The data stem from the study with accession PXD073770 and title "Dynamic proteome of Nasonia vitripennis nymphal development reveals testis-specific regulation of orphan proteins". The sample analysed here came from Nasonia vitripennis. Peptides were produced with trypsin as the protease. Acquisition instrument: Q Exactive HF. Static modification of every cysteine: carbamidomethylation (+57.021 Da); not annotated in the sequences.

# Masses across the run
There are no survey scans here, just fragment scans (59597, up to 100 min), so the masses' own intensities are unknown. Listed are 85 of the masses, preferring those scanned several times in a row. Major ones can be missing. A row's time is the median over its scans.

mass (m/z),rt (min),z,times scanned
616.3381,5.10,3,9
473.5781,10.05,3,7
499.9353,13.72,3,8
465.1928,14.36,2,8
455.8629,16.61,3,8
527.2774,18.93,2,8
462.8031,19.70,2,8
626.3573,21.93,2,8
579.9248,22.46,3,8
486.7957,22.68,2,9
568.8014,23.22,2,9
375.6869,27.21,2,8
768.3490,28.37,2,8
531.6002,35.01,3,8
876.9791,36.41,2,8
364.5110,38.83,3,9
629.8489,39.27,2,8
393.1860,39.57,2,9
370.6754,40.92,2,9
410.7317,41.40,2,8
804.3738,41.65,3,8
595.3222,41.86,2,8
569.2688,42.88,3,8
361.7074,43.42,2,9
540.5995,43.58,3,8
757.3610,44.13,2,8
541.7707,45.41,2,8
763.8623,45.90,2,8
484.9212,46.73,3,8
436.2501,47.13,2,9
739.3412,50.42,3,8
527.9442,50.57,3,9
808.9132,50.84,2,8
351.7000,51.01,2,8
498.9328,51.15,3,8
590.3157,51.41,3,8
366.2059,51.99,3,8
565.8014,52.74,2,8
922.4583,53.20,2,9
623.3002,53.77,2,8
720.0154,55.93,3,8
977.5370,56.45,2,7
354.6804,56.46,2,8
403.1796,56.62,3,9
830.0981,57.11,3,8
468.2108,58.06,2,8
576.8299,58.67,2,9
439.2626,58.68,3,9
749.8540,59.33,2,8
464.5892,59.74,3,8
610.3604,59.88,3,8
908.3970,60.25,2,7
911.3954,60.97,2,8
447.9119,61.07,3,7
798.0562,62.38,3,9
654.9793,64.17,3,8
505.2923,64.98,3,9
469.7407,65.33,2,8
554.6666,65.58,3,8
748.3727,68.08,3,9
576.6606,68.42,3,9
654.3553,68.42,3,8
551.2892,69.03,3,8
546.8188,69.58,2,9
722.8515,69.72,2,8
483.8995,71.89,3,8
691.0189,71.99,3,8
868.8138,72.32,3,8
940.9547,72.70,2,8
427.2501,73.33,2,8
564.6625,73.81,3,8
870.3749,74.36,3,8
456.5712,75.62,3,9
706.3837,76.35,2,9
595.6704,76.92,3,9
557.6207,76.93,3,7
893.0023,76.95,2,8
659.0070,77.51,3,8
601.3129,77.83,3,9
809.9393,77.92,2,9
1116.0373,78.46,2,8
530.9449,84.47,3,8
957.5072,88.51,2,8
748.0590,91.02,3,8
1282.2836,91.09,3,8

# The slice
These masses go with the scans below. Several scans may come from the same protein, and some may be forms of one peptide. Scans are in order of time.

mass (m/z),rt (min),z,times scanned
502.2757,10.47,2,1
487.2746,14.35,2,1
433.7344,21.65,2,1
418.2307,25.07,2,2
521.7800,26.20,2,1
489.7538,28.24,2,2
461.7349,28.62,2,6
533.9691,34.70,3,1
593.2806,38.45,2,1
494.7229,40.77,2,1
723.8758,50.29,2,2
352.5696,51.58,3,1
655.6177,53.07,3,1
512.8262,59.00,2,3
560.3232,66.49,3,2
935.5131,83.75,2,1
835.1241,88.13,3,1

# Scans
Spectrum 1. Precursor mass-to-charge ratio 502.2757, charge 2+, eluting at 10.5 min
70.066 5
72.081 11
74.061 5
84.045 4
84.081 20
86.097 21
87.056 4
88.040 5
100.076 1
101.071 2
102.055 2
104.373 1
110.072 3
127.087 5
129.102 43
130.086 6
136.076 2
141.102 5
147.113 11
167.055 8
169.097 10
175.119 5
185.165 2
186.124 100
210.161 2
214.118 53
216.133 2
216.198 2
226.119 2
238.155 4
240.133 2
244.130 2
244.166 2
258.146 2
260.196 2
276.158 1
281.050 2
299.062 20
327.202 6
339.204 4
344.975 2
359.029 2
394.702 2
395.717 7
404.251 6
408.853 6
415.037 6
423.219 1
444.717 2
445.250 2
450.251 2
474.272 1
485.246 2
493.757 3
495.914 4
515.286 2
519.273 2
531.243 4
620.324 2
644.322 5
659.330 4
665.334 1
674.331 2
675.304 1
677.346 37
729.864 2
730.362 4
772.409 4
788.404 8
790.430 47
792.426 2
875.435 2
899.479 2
Best candidate: NVIGTDKEK, 0.99
Peak assignments: 147.113 = y1; 276.158 = y2; 404.251 = y3; 519.273 = y4; 620.324 = y5; 677.346 = y6; 790.430 = y7; 395.717 = y7++; 445.250 = y8++; 214.118 = b2; 327.202 = b3; 129.102 = y1-H2O; 130.086 = y1-NH3; 258.146 = y2-H2O; 659.330 = y6-H2O; 87.056 = a1; 186.124 = a2; 493.757 = precursor-NH3++; 216.133 = int. DK-CO; 244.130 = int. DK; 72.081 = imm V; 74.061 = imm T; 84.045 = imm E-H2O; 84.081 = imm K-NH3; 86.097 = imm L/I; 88.040 = imm D; 102.055 = imm E

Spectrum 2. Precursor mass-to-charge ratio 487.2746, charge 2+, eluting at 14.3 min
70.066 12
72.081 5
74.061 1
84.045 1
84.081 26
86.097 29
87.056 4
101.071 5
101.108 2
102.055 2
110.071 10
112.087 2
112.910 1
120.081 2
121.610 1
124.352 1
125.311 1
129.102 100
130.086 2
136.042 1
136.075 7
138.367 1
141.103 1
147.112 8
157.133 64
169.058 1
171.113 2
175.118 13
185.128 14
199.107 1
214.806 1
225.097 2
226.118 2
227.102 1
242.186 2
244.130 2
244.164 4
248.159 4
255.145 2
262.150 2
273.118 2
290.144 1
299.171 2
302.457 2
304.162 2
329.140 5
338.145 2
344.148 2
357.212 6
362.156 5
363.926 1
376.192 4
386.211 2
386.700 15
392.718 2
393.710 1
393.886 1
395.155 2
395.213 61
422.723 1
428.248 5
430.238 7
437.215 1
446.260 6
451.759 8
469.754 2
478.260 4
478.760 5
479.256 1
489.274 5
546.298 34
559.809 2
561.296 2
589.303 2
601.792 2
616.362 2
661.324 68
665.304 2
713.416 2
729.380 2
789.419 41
Best candidate: AIKDGLNSR, 0.99
Peak assignments: 175.118 = y1; 262.150 = y2; 376.192 = y3; 489.274 = y4; 546.298 = y5; 661.324 = y6; 789.419 = y7; 395.213 = y7++; 451.759 = y8++; 185.128 = b2; 428.248 = b4; 386.211 = y7-H2O++; 386.700 = y7-NH3++; 157.133 = a2; 478.760 = precursor-NH3++; 171.113 = int. GL; 242.186 = int. IK; 244.130 = int. KD; 357.212 = int. IKD; 84.081 = imm K-NH3; 86.097 = imm L/I; 87.056 = imm N; 101.108 = imm K; 112.087 = imm R-NH3

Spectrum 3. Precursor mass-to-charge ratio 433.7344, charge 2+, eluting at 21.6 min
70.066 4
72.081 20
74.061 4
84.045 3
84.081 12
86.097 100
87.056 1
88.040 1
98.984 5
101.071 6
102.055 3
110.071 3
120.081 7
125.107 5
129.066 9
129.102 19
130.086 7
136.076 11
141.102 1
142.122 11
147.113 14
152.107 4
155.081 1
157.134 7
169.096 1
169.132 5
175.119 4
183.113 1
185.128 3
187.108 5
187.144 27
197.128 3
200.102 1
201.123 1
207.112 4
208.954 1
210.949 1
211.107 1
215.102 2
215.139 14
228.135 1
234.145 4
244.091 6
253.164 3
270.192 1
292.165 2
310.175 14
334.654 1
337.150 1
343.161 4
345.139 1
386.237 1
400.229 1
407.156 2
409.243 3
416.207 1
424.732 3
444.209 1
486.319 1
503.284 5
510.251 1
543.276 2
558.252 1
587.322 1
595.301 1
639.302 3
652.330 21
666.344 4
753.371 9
Best candidate: LTGGEVYK, 0.99
Peak assignments: 147.113 = y1; 310.175 = y2; 409.243 = y3; 595.301 = y5; 652.330 = y6; 753.371 = y7; 215.139 = b2; 129.102 = y1-H2O; 130.086 = y1-NH3; 292.165 = y2-H2O; 197.128 = b2-H2O; 187.144 = a2; 424.732 = precursor-H2O++; 244.091 = int. GGE; 343.161 = int. GGEV; 345.139 = int. TGGE; 72.081 = imm V; 74.061 = imm T; 84.045 = imm E-H2O; 84.081 = imm K-NH3; 86.097 = imm L/I; 102.055 = imm E; 136.076 = imm Y

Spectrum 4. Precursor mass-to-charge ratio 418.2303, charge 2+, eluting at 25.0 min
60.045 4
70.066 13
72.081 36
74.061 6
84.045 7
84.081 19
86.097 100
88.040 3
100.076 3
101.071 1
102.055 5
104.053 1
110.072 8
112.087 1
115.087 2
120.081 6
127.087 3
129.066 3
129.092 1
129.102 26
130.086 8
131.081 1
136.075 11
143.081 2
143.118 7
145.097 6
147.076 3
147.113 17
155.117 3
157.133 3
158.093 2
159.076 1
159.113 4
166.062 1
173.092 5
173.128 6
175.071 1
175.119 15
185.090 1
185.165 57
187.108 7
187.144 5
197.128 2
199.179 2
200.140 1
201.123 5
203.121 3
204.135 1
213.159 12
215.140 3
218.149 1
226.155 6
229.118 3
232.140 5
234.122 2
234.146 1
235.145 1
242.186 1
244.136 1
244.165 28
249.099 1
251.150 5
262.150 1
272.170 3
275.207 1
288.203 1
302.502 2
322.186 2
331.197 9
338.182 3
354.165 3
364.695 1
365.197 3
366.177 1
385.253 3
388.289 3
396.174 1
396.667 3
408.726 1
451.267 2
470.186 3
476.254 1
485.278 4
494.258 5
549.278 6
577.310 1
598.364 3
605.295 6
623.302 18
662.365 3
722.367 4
Best candidate: LVEYSPK, 0.99
Peak assignments: 147.113 = y1; 244.165 = y2; 331.197 = y3; 494.258 = y4; 623.302 = y5; 722.367 = y6; 213.159 = b2; 129.102 = y1-H2O; 130.086 = y1-NH3; 226.155 = y2-H2O; 476.254 = y4-H2O; 605.295 = y5-H2O; 185.165 = a2; 185.090 = int. SP; 201.123 = int. VE-CO; 229.118 = int. VE; 60.045 = imm S; 70.066 = imm P; 72.081 = imm V; 84.045 = imm E-H2O; 84.081 = imm K-NH3; 86.097 = imm L/I; 102.055 = imm E; 136.075 = imm Y

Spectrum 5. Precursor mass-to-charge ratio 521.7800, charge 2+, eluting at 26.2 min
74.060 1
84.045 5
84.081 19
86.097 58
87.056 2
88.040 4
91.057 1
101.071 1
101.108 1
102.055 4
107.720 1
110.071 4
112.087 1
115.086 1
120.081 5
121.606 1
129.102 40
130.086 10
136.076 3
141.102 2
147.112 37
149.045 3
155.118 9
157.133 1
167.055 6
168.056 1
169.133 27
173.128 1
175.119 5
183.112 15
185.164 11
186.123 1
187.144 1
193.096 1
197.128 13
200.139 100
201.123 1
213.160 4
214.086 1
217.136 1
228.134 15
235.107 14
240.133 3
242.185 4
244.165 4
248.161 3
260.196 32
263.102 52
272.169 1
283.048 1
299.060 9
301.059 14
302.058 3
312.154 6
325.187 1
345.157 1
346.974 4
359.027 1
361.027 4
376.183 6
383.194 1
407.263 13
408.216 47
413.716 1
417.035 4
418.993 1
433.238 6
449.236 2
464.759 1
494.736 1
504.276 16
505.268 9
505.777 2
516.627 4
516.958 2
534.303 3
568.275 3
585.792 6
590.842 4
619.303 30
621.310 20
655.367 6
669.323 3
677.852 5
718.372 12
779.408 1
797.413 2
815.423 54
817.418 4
Best candidate: NLPVDAGQTK, 0.99
Peak assignments: 147.112 = y1; 248.161 = y2; 433.238 = y4; 504.276 = y5; 619.303 = y6; 718.372 = y7; 815.423 = y8; 408.216 = y8++; 464.759 = y9++; 228.134 = b2; 325.187 = b3; 129.102 = y1-H2O; 130.086 = y1-NH3; 797.413 = y8-H2O; 87.056 = a1; 200.139 = a2; 169.133 = int. PV-CO; 197.128 = int. PV; 312.154 = int. PVD; 383.194 = int. PVDA; 568.275 = int. PVDAGQ; 74.060 = imm T; 84.045 = imm Q-NH3; 84.081 = imm K-NH3; 86.097 = imm L/I; 88.040 = imm D; 101.071 = imm Q; 101.108 = imm K

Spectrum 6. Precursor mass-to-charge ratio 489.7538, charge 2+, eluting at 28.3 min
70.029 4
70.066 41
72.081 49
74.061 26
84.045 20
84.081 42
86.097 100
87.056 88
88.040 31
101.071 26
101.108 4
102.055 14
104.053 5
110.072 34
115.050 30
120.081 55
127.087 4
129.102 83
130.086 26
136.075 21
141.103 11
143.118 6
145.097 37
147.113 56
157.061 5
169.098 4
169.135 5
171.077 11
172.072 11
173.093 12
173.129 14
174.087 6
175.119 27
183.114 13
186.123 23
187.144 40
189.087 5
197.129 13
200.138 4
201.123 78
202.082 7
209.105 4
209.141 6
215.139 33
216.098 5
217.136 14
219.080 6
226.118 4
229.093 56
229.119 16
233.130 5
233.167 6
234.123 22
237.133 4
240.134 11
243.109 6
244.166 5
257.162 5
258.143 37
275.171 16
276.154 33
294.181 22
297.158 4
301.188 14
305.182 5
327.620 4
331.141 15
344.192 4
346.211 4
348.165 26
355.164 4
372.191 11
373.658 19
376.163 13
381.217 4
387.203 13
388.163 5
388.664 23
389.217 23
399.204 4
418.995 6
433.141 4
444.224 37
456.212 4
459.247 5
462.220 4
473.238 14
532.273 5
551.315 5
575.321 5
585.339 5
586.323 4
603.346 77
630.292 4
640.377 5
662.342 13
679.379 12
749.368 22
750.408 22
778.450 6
Best candidate: GGNFLTNQK, 0.99
Peak assignments: 147.113 = y1; 275.171 = y2; 389.217 = y3; 603.346 = y5; 750.408 = y6; 115.050 = b2; 229.093 = b3; 376.163 = b4; 129.102 = y1-H2O; 130.086 = y1-NH3; 257.162 = y2-H2O; 258.143 = y2-NH3; 372.191 = y3-NH3; 473.238 = y4-NH3; 585.339 = y5-H2O; 586.323 = y5-NH3; 87.056 = a2; 348.165 = a4; 74.061 = imm T; 84.045 = imm Q-NH3; 84.081 = imm K-NH3; 86.097 = imm L/I; 101.071 = imm Q; 101.108 = imm K; 120.081 = imm F

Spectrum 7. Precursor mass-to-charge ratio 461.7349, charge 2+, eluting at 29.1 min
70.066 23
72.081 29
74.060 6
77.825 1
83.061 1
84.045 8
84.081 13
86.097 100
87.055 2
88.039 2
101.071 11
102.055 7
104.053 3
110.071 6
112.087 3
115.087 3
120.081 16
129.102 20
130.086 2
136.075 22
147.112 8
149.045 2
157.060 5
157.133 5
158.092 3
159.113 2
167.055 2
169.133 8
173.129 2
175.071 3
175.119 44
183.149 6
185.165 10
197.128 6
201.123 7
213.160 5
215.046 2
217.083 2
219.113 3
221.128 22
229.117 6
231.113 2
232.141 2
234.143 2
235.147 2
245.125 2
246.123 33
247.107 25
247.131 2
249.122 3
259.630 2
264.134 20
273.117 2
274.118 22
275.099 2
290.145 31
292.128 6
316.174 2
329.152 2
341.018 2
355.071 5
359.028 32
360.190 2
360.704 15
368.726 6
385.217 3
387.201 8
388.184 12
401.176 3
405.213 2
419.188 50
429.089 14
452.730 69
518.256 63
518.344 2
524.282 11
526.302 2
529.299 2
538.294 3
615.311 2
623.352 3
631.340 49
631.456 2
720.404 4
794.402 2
Best candidate: QYLVEDR, 0.99
Peak assignments: 175.119 = y1; 290.145 = y2; 419.188 = y3; 518.256 = y4; 259.630 = y4++; 631.340 = y5; 316.174 = y5++; 794.402 = y6; 292.128 = b2; 405.213 = b3; 158.092 = y1-NH3; 273.117 = y2-NH3; 401.176 = y3-H2O; 274.118 = b2-H2O; 275.099 = b2-NH3; 387.201 = b3-H2O; 388.184 = b3-NH3; 615.311 = b5-H2O; 101.071 = a1; 264.134 = a2; 452.730 = precursor-H2O++; 185.165 = int. LV-CO; 201.123 = int. VE-CO; 213.160 = int. LV; 229.117 = int. VE; 72.081 = imm V; 84.045 = imm E-H2O; 86.097 = imm L/I; 88.039 = imm D; 102.055 = imm E; 112.087 = imm R-NH3; 136.075 = imm Y

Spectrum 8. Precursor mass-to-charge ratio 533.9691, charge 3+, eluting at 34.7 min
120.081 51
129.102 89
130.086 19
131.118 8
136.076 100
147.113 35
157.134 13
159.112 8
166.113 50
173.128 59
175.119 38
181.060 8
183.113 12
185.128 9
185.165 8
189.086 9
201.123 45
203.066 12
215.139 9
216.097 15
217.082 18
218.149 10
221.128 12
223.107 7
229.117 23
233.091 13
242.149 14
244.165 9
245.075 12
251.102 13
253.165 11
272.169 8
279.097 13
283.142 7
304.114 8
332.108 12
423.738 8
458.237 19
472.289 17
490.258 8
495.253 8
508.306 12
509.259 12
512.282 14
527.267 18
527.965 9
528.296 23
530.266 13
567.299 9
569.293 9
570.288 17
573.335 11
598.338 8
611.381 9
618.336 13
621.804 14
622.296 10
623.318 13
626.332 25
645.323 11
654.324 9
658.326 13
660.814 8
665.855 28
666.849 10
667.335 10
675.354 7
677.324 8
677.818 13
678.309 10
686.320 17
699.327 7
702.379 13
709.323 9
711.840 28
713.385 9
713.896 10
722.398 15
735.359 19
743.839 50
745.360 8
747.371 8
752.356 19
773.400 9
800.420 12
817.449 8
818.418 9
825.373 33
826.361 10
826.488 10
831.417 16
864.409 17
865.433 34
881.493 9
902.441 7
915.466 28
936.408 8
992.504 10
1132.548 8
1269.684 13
Best candidate: IRDIISQVQSERR, 0.99
Peak assignments: 175.119 = y1; 166.113 = y2++; 675.354 = y5; 495.253 = y8++; 665.855 = y11++; 611.381 = b5; 826.488 = b7; 1269.684 = b11; 713.385 = b12++; 530.266 = y4-NH3; 658.326 = y5-NH3; 253.165 = b2-NH3; 626.332 = b11-H2O++; 527.965 = precursor-H2O+++; 528.296 = precursor-NH3+++

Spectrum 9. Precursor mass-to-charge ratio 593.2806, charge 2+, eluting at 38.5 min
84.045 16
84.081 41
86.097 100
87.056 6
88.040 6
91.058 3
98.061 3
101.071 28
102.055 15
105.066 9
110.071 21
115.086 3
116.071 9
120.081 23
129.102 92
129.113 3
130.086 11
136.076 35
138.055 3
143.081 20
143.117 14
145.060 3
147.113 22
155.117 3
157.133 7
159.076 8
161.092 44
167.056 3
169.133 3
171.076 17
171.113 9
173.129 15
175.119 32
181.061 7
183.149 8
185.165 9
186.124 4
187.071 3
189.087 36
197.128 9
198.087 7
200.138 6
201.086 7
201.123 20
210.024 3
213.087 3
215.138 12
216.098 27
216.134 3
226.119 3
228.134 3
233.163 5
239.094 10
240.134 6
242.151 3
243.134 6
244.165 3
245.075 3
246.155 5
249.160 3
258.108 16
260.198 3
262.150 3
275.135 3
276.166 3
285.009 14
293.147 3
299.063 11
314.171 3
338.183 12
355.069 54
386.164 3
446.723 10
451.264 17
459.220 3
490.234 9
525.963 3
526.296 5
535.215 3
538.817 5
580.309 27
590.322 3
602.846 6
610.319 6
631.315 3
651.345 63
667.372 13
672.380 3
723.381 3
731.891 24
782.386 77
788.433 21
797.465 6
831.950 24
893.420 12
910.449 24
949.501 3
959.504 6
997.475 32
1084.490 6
Best candidate: TSSQMAELYR, 0.99
Peak assignments: 175.119 = y1; 338.183 = y2; 451.264 = y3; 580.309 = y4; 651.345 = y5; 782.386 = y6; 910.449 = y7; 997.475 = y8; 189.087 = b2; 535.215 = b5; 893.420 = y7-NH3; 446.723 = y7-H2O++; 490.234 = y8-H2O++; 171.076 = b2-H2O; 258.108 = b3-H2O; 386.164 = b4-H2O; 161.092 = a2; 198.087 = int. SQ-H2O; 201.086 = int. AE; 215.138 = int. EL-CO; 216.098 = int. SQ; 243.134 = int. EL; 314.171 = int. AEL; 84.045 = imm E-H2O; 86.097 = imm L/I; 101.071 = imm Q; 102.055 = imm E; 129.113 = imm R; 136.076 = imm Y

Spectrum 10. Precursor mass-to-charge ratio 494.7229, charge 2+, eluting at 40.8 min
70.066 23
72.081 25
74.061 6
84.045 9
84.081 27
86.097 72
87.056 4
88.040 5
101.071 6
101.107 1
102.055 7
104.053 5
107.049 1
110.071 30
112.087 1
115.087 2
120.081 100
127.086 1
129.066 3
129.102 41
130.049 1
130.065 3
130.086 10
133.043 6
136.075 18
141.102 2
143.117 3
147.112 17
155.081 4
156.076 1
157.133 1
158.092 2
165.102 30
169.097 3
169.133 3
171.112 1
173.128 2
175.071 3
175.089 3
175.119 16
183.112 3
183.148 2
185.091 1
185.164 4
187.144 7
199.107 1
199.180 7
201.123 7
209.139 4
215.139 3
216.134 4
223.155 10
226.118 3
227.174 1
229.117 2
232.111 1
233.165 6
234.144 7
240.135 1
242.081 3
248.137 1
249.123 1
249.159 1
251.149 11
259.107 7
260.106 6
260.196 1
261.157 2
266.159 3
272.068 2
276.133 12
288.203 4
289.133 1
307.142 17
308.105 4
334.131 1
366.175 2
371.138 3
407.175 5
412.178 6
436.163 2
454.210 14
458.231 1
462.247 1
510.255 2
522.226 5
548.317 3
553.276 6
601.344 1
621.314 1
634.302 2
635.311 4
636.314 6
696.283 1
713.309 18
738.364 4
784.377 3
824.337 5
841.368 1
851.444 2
Best candidate: FQCVFCK, 0.99
Peak assignments: 147.112 = y1; 307.142 = y2; 454.210 = y3; 553.276 = y4; 713.309 = y5; 841.368 = y6; 276.133 = b2; 436.163 = b3; 129.102 = y1-H2O; 130.086 = y1-NH3; 289.133 = y2-H2O; 696.283 = y5-NH3; 259.107 = b2-NH3; 248.137 = a2; 407.175 = int. CVF; 72.081 = imm V; 84.045 = imm Q-NH3; 84.081 = imm K-NH3; 101.071 = imm Q; 101.107 = imm K; 120.081 = imm F; 133.043 = imm C(cam)

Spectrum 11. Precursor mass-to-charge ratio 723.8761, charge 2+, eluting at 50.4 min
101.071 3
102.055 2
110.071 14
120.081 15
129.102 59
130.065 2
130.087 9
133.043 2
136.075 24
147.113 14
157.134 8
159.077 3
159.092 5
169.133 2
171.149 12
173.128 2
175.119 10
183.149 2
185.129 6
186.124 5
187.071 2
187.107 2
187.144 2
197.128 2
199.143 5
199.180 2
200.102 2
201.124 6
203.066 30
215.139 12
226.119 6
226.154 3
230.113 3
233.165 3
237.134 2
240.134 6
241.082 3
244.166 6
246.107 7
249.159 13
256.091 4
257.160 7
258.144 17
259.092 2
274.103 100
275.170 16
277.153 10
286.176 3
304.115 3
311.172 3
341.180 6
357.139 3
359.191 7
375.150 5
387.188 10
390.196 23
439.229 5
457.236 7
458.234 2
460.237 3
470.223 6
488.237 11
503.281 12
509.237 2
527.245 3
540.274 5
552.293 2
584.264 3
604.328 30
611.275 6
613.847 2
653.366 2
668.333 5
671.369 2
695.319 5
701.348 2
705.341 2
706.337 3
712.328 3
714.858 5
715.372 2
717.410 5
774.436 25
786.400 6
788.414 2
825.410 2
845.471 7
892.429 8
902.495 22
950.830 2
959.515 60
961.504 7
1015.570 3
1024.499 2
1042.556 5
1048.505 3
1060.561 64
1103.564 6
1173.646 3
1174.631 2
Best candidate: SDALTGGAGITIDQK, 0.99
Peak assignments: 147.113 = y1; 275.170 = y2; 390.196 = y3; 503.281 = y4; 604.328 = y5; 717.410 = y6; 774.436 = y7; 845.471 = y8; 902.495 = y9; 959.515 = y10; 1060.561 = y11; 1173.646 = y12; 203.066 = b2; 274.103 = b3; 387.188 = b4; 488.237 = b5; 129.102 = y1-H2O; 130.087 = y1-NH3; 257.160 = y2-H2O; 258.144 = y2-NH3; 1042.556 = y11-H2O; 256.091 = b3-H2O; 470.223 = b5-H2O; 527.245 = b6-H2O; 584.264 = b7-H2O; 712.328 = b9-H2O; 825.410 = b10-H2O; 246.107 = a3; 359.191 = a4; 460.237 = a5; 157.134 = int. AL-CO; 159.077 = int. TG; 185.129 = int. AL; 187.071 = int. DA; 187.144 = int. LT-CO; 197.128 = int. LT-H2O; 215.139 = int. LT; 286.176 = int. ALT; 101.071 = imm Q

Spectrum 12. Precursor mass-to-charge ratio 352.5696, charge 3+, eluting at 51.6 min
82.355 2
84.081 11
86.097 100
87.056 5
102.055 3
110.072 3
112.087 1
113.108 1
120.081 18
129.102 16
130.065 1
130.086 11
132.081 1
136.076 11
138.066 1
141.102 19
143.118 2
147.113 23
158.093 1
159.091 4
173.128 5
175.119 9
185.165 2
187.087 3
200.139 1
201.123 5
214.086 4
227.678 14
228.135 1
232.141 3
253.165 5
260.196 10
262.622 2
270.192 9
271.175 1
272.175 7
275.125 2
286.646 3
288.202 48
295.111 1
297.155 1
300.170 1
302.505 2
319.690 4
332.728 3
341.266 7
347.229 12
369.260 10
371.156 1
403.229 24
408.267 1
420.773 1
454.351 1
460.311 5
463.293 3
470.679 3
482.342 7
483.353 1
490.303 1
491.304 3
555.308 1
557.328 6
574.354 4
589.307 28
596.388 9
Best candidate: LRVINLSLK, 0.99
Peak assignments: 147.113 = y1; 260.196 = y2; 347.229 = y3; 460.311 = y4; 574.354 = y5; 270.192 = b2; 369.260 = b3; 482.342 = b4; 596.388 = b5; 129.102 = y1-H2O; 130.086 = y1-NH3; 557.328 = y5-NH3; 463.293 = y8-NH3++; 253.165 = b2-NH3; 341.266 = a3; 454.351 = a4; 173.128 = int. LS-CO; 200.139 = int. IN-CO; 201.123 = int. LS; 228.135 = int. IN; 84.081 = imm K-NH3; 86.097 = imm L/I; 87.056 = imm N; 112.087 = imm R-NH3

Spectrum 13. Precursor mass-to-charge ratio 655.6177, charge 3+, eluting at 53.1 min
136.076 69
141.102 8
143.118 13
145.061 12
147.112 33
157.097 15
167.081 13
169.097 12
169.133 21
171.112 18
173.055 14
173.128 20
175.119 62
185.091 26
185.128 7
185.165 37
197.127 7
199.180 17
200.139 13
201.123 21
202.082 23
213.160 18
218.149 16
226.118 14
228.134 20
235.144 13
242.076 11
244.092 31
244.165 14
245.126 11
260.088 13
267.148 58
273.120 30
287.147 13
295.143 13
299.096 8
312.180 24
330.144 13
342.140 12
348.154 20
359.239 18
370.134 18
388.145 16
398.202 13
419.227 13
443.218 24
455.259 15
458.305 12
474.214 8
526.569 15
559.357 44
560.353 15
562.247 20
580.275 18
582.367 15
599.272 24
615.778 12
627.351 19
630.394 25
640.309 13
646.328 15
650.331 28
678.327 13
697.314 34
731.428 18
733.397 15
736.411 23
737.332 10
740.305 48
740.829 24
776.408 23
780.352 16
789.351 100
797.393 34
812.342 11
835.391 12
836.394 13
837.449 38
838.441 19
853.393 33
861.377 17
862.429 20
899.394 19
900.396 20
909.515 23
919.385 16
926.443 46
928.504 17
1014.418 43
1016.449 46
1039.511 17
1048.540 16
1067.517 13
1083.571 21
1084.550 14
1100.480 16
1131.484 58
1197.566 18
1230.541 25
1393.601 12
Best candidate: GADGSPSYVDYLCHMHR, 0.99
Peak assignments: 175.119 = y1; 312.180 = y2; 443.218 = y3; 580.275 = y4; 740.305 = y5; 853.393 = y6; 1016.449 = y7; 1131.484 = y8; 1230.541 = y9; 615.778 = y9++; 1393.601 = y10; 697.314 = y10++; 740.829 = y11++; 789.351 = y12++; 861.377 = y14++; 244.092 = b3; 388.145 = b5; 780.352 = y12-H2O++; 370.134 = b5-H2O; 242.076 = int. DGS-H2O; 260.088 = int. DGS; 330.144 = int. PSY-H2O; 348.154 = int. PSY; 562.247 = int. PSYVD; 136.076 = imm Y
Likely also present: SGGAIEFGSAM[Oxidation]LR, charge 2, m/z 656.32; its peaks: 145.061 = b2; 202.082 = b3; 273.120 = b4; 650.331 = y6; 797.393 = y7; 926.443 = y8

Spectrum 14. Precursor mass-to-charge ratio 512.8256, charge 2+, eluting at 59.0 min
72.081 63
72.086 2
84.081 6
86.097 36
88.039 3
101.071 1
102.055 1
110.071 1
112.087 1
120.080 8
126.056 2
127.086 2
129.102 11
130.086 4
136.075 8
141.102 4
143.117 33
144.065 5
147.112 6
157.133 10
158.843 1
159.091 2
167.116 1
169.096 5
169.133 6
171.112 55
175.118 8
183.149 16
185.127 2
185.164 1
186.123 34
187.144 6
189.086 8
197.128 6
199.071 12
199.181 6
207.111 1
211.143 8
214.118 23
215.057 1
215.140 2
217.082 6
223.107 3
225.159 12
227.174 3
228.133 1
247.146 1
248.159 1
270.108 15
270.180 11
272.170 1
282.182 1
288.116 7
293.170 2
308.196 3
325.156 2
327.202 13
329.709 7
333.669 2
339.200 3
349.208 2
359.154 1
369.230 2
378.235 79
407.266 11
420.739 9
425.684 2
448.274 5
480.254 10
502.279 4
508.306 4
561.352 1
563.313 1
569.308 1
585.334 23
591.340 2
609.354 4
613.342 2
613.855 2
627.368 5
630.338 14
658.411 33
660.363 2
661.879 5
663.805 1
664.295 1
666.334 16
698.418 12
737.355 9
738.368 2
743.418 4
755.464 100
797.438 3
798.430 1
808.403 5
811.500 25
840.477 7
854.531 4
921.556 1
Best candidate: GLVPPLVTTK, 0.99
Peak assignments: 147.112 = y1; 248.159 = y2; 349.208 = y3; 448.274 = y4; 658.411 = y6; 329.709 = y6++; 755.464 = y7; 378.235 = y7++; 854.531 = y8; 171.112 = b2; 270.180 = b3; 129.102 = y1-H2O; 130.086 = y1-NH3; 369.230 = y7-H2O++; 143.117 = a2; 169.133 = int. VP-CO; 183.149 = int. PL-CO; 197.128 = int. VP; 211.143 = int. PL; 308.196 = int. PPL; 407.266 = int. LVPP; 609.354 = int. PPLVTT; 72.081 = imm V; 84.081 = imm K-NH3; 86.097 = imm L/I

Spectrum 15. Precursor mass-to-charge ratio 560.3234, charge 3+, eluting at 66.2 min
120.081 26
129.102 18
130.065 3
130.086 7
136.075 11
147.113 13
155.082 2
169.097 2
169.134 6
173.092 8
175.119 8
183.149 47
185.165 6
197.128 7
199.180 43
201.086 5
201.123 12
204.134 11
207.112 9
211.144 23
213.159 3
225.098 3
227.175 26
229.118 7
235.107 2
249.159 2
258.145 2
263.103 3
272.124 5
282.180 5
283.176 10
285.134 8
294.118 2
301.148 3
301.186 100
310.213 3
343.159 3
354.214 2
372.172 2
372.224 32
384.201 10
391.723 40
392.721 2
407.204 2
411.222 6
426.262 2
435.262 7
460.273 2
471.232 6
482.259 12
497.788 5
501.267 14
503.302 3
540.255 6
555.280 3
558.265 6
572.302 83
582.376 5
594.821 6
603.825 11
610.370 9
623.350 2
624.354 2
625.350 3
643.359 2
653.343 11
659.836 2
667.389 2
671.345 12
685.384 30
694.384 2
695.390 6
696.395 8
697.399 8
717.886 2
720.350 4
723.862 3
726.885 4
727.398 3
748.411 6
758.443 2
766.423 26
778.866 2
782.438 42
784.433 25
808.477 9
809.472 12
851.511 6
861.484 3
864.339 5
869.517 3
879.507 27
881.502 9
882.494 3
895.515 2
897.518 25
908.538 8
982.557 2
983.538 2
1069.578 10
Best candidate: LLVFHSSLPIAEAPGK, 0.99
Peak assignments: 147.113 = y1; 204.134 = y2; 301.186 = y3; 372.224 = y4; 501.267 = y5; 572.302 = y6; 685.384 = y7; 782.438 = y8; 391.723 = y8++; 895.515 = y9; 982.557 = y10; 1069.578 = y11; 603.825 = y12++; 726.885 = y14++; 227.175 = b2; 610.370 = b5; 697.399 = b6; 784.433 = b7; 392.721 = b7++; 897.518 = b8; 497.788 = b9++; 129.102 = y1-H2O; 130.086 = y1-NH3; 283.176 = y3-H2O; 354.214 = y4-H2O; 555.280 = y6-NH3; 594.821 = y12-H2O++; 717.886 = y14-H2O++; 766.423 = b7-H2O; 879.507 = b8-H2O; 199.180 = a2; 582.376 = a5; 869.517 = a8; 155.082 = int. PG; 169.097 = int. AP; 173.092 = int. AE-CO; 183.149 = int. LP-CO; 185.165 = int. LV-CO; 201.086 = int. AE; 201.123 = int. SL; 211.144 = int. LP; 213.159 = int. LV; 225.098 = int. HS; 272.124 = int. AEA; 282.180 = int. PIA; 285.134 = int. FH; 384.201 = int. VFH; 411.222 = int. PIAE; 471.232 = int. VFHS; 482.259 = int. PIAEA; 120.081 = imm F

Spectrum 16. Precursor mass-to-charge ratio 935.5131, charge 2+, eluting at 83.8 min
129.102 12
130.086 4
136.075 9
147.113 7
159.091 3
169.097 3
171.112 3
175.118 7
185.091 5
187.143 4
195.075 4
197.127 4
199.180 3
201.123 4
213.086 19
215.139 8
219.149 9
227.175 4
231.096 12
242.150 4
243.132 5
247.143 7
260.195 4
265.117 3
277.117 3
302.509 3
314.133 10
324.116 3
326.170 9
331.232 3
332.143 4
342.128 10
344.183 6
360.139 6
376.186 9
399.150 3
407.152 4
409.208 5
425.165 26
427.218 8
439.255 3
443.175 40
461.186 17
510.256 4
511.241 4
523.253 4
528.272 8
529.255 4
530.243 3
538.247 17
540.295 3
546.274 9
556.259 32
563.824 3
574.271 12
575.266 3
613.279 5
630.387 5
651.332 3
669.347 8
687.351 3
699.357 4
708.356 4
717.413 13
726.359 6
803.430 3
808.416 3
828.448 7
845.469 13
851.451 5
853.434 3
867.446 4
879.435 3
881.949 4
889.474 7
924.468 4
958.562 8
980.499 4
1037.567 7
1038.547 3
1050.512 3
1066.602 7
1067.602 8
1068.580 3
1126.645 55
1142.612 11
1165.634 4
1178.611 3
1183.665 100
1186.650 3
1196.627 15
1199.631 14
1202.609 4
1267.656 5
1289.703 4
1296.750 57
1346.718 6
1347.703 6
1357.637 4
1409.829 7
Best candidate: ETETILGPAIQSGLEALK, 0.99
Peak assignments: 147.113 = y1; 260.195 = y2; 331.232 = y3; 630.387 = y6; 717.413 = y7; 845.469 = y8; 958.562 = y9; 1126.645 = y11; 563.824 = y11++; 1183.665 = y12; 1296.750 = y13; 1409.829 = y14; 231.096 = b2; 360.139 = b3; 461.186 = b4; 574.271 = b5; 687.351 = b6; 129.102 = y1-H2O; 130.086 = y1-NH3; 828.448 = y8-NH3; 213.086 = b2-H2O; 342.128 = b3-H2O; 443.175 = b4-H2O; 556.259 = b5-H2O; 669.347 = b6-H2O; 726.359 = b7-H2O; 332.143 = a3; 546.274 = a5; 169.097 = int. PA; 171.112 = int. LG; 187.143 = int. TI-CO; 197.127 = int. TI-H2O; 199.180 = int. IL-CO; 215.139 = int. TI; 227.175 = int. IL; 242.150 = int. IQ; 243.132 = int. LE; 326.170 = int. ETI-H2O; 344.183 = int. ETI
Likely also present: FVEFFGPGVSQLSIADR, charge 2, m/z 934.98; its peaks: 175.118 = y1; 247.143 = b2; 376.186 = b3; 523.253 = b4; 889.474 = y8; 1142.612 = y11; 1199.631 = y12

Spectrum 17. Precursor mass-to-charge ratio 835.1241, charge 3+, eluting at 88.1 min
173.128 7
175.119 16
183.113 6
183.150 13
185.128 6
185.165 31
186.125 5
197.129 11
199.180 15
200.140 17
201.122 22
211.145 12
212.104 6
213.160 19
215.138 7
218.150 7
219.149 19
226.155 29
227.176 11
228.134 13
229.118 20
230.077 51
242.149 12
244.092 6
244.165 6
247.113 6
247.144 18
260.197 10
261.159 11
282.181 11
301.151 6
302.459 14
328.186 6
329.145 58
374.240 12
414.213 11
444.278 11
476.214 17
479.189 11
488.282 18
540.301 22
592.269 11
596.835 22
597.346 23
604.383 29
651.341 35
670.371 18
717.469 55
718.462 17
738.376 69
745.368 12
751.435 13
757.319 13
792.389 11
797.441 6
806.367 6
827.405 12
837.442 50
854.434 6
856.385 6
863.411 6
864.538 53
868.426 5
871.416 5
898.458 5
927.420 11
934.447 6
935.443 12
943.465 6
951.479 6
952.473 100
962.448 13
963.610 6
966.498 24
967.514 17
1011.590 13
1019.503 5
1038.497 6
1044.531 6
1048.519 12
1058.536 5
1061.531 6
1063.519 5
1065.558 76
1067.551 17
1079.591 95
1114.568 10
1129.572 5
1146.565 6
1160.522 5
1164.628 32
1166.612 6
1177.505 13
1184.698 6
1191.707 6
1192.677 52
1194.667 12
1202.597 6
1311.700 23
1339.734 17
Best candidate: DNVFPKPPALIFVIDVSYNNIK, 0.99
Peak assignments: 260.197 = y2; 374.240 = y3; 488.282 = y4; 651.341 = y5; 738.376 = y6; 837.442 = y7; 952.473 = y8; 1065.558 = y9; 1164.628 = y10; 1311.700 = y11; 1194.667 = y21++; 230.077 = b2; 329.145 = b3; 476.214 = b4; 966.498 = b9; 1079.591 = b10; 540.301 = b10++; 1192.677 = b11; 596.835 = b11++; 1339.734 = b12; 670.371 = b12++; 934.447 = y8-H2O; 935.443 = y8-NH3; 1048.519 = y9-NH3; 301.151 = a3; 185.128 = int. AL; 185.165 = int. VI-CO; 199.180 = int. LI-CO; 200.140 = int. NI-CO; 201.122 = int. ID-CO; 213.160 = int. VI; 219.149 = int. VF-CO; 226.155 = int. PK; 227.176 = int. LI; 228.134 = int. NI; 229.118 = int. ID; 247.144 = int. VF; 261.159 = int. IF; 282.181 = int. PAL; 328.186 = int. VID; 479.189 = int. SYNN; 604.383 = int. PKPPAL

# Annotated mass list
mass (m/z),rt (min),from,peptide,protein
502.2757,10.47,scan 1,NVIGTDKEK,Protein transport protein Sec24C (A0A7M7H476)
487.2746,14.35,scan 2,AIKDGLNSR,Protein transport protein Sec24C (A0A7M7H476)
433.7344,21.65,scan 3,LTGGEVYK,Protein transport protein Sec24C (A0A7M7H476)
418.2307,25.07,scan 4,LVEYSPK,Protein transport protein Sec24C (A0A7M7H476)
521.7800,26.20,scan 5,NLPVDAGQTK,Protein transport protein Sec24C (A0A7M7H476)
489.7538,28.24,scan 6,GGNFLTNQK,Protein transport protein Sec24C (A0A7M7H476)
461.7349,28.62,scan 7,QYLVEDR,Protein transport protein Sec24C (A0A7M7H476)
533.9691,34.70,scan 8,IRDIISQVQSERR,Protein transport protein Sec24C (A0A7M7H476)
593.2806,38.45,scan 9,TSSQMAELYR,Protein transport protein Sec24C (A0A7M7H476)
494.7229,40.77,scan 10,FQCVFCK,Protein transport protein Sec24C (A0A7M7H476)
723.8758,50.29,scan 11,SDALTGGAGITIDQK,Protein transport protein Sec24C (A0A7M7H476)
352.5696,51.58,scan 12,LRVINLSLK,Protein transport protein Sec24C (A0A7M7H476)
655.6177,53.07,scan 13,GADGSPSYVDYLCHMHR,Protein transport protein Sec24C (A0A7M7H476)
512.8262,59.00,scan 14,GLVPPLVTTK,Protein transport protein Sec24C (A0A7M7H476)
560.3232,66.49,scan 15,LLVFHSSLPIAEAPGK,Protein transport protein Sec24C (A0A7M7H476)
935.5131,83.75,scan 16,ETETILGPAIQSGLEALK,Protein transport protein Sec24C (A0A7M7H476)
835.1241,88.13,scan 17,DNVFPKPPALIFVIDVSYNNIK,Protein transport protein Sec24C (A0A7M7H476)

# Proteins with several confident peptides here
- Scans 1, 2, 3, 4, 5, 6, 7, 8, 9, 10, 11, 12, 13, 14, 15, 16 and 17: 17 peptides of Protein transport protein Sec24C (100116665, A0A7M7H476). These scans cover residues 449-467, 552-558, 602-623, 640-649, 721-738, 746-761, 769-777, 822-829, 929-947, 966-981, 1021-1035, 1139-1151 and 1171-1194 of its 1201 residues.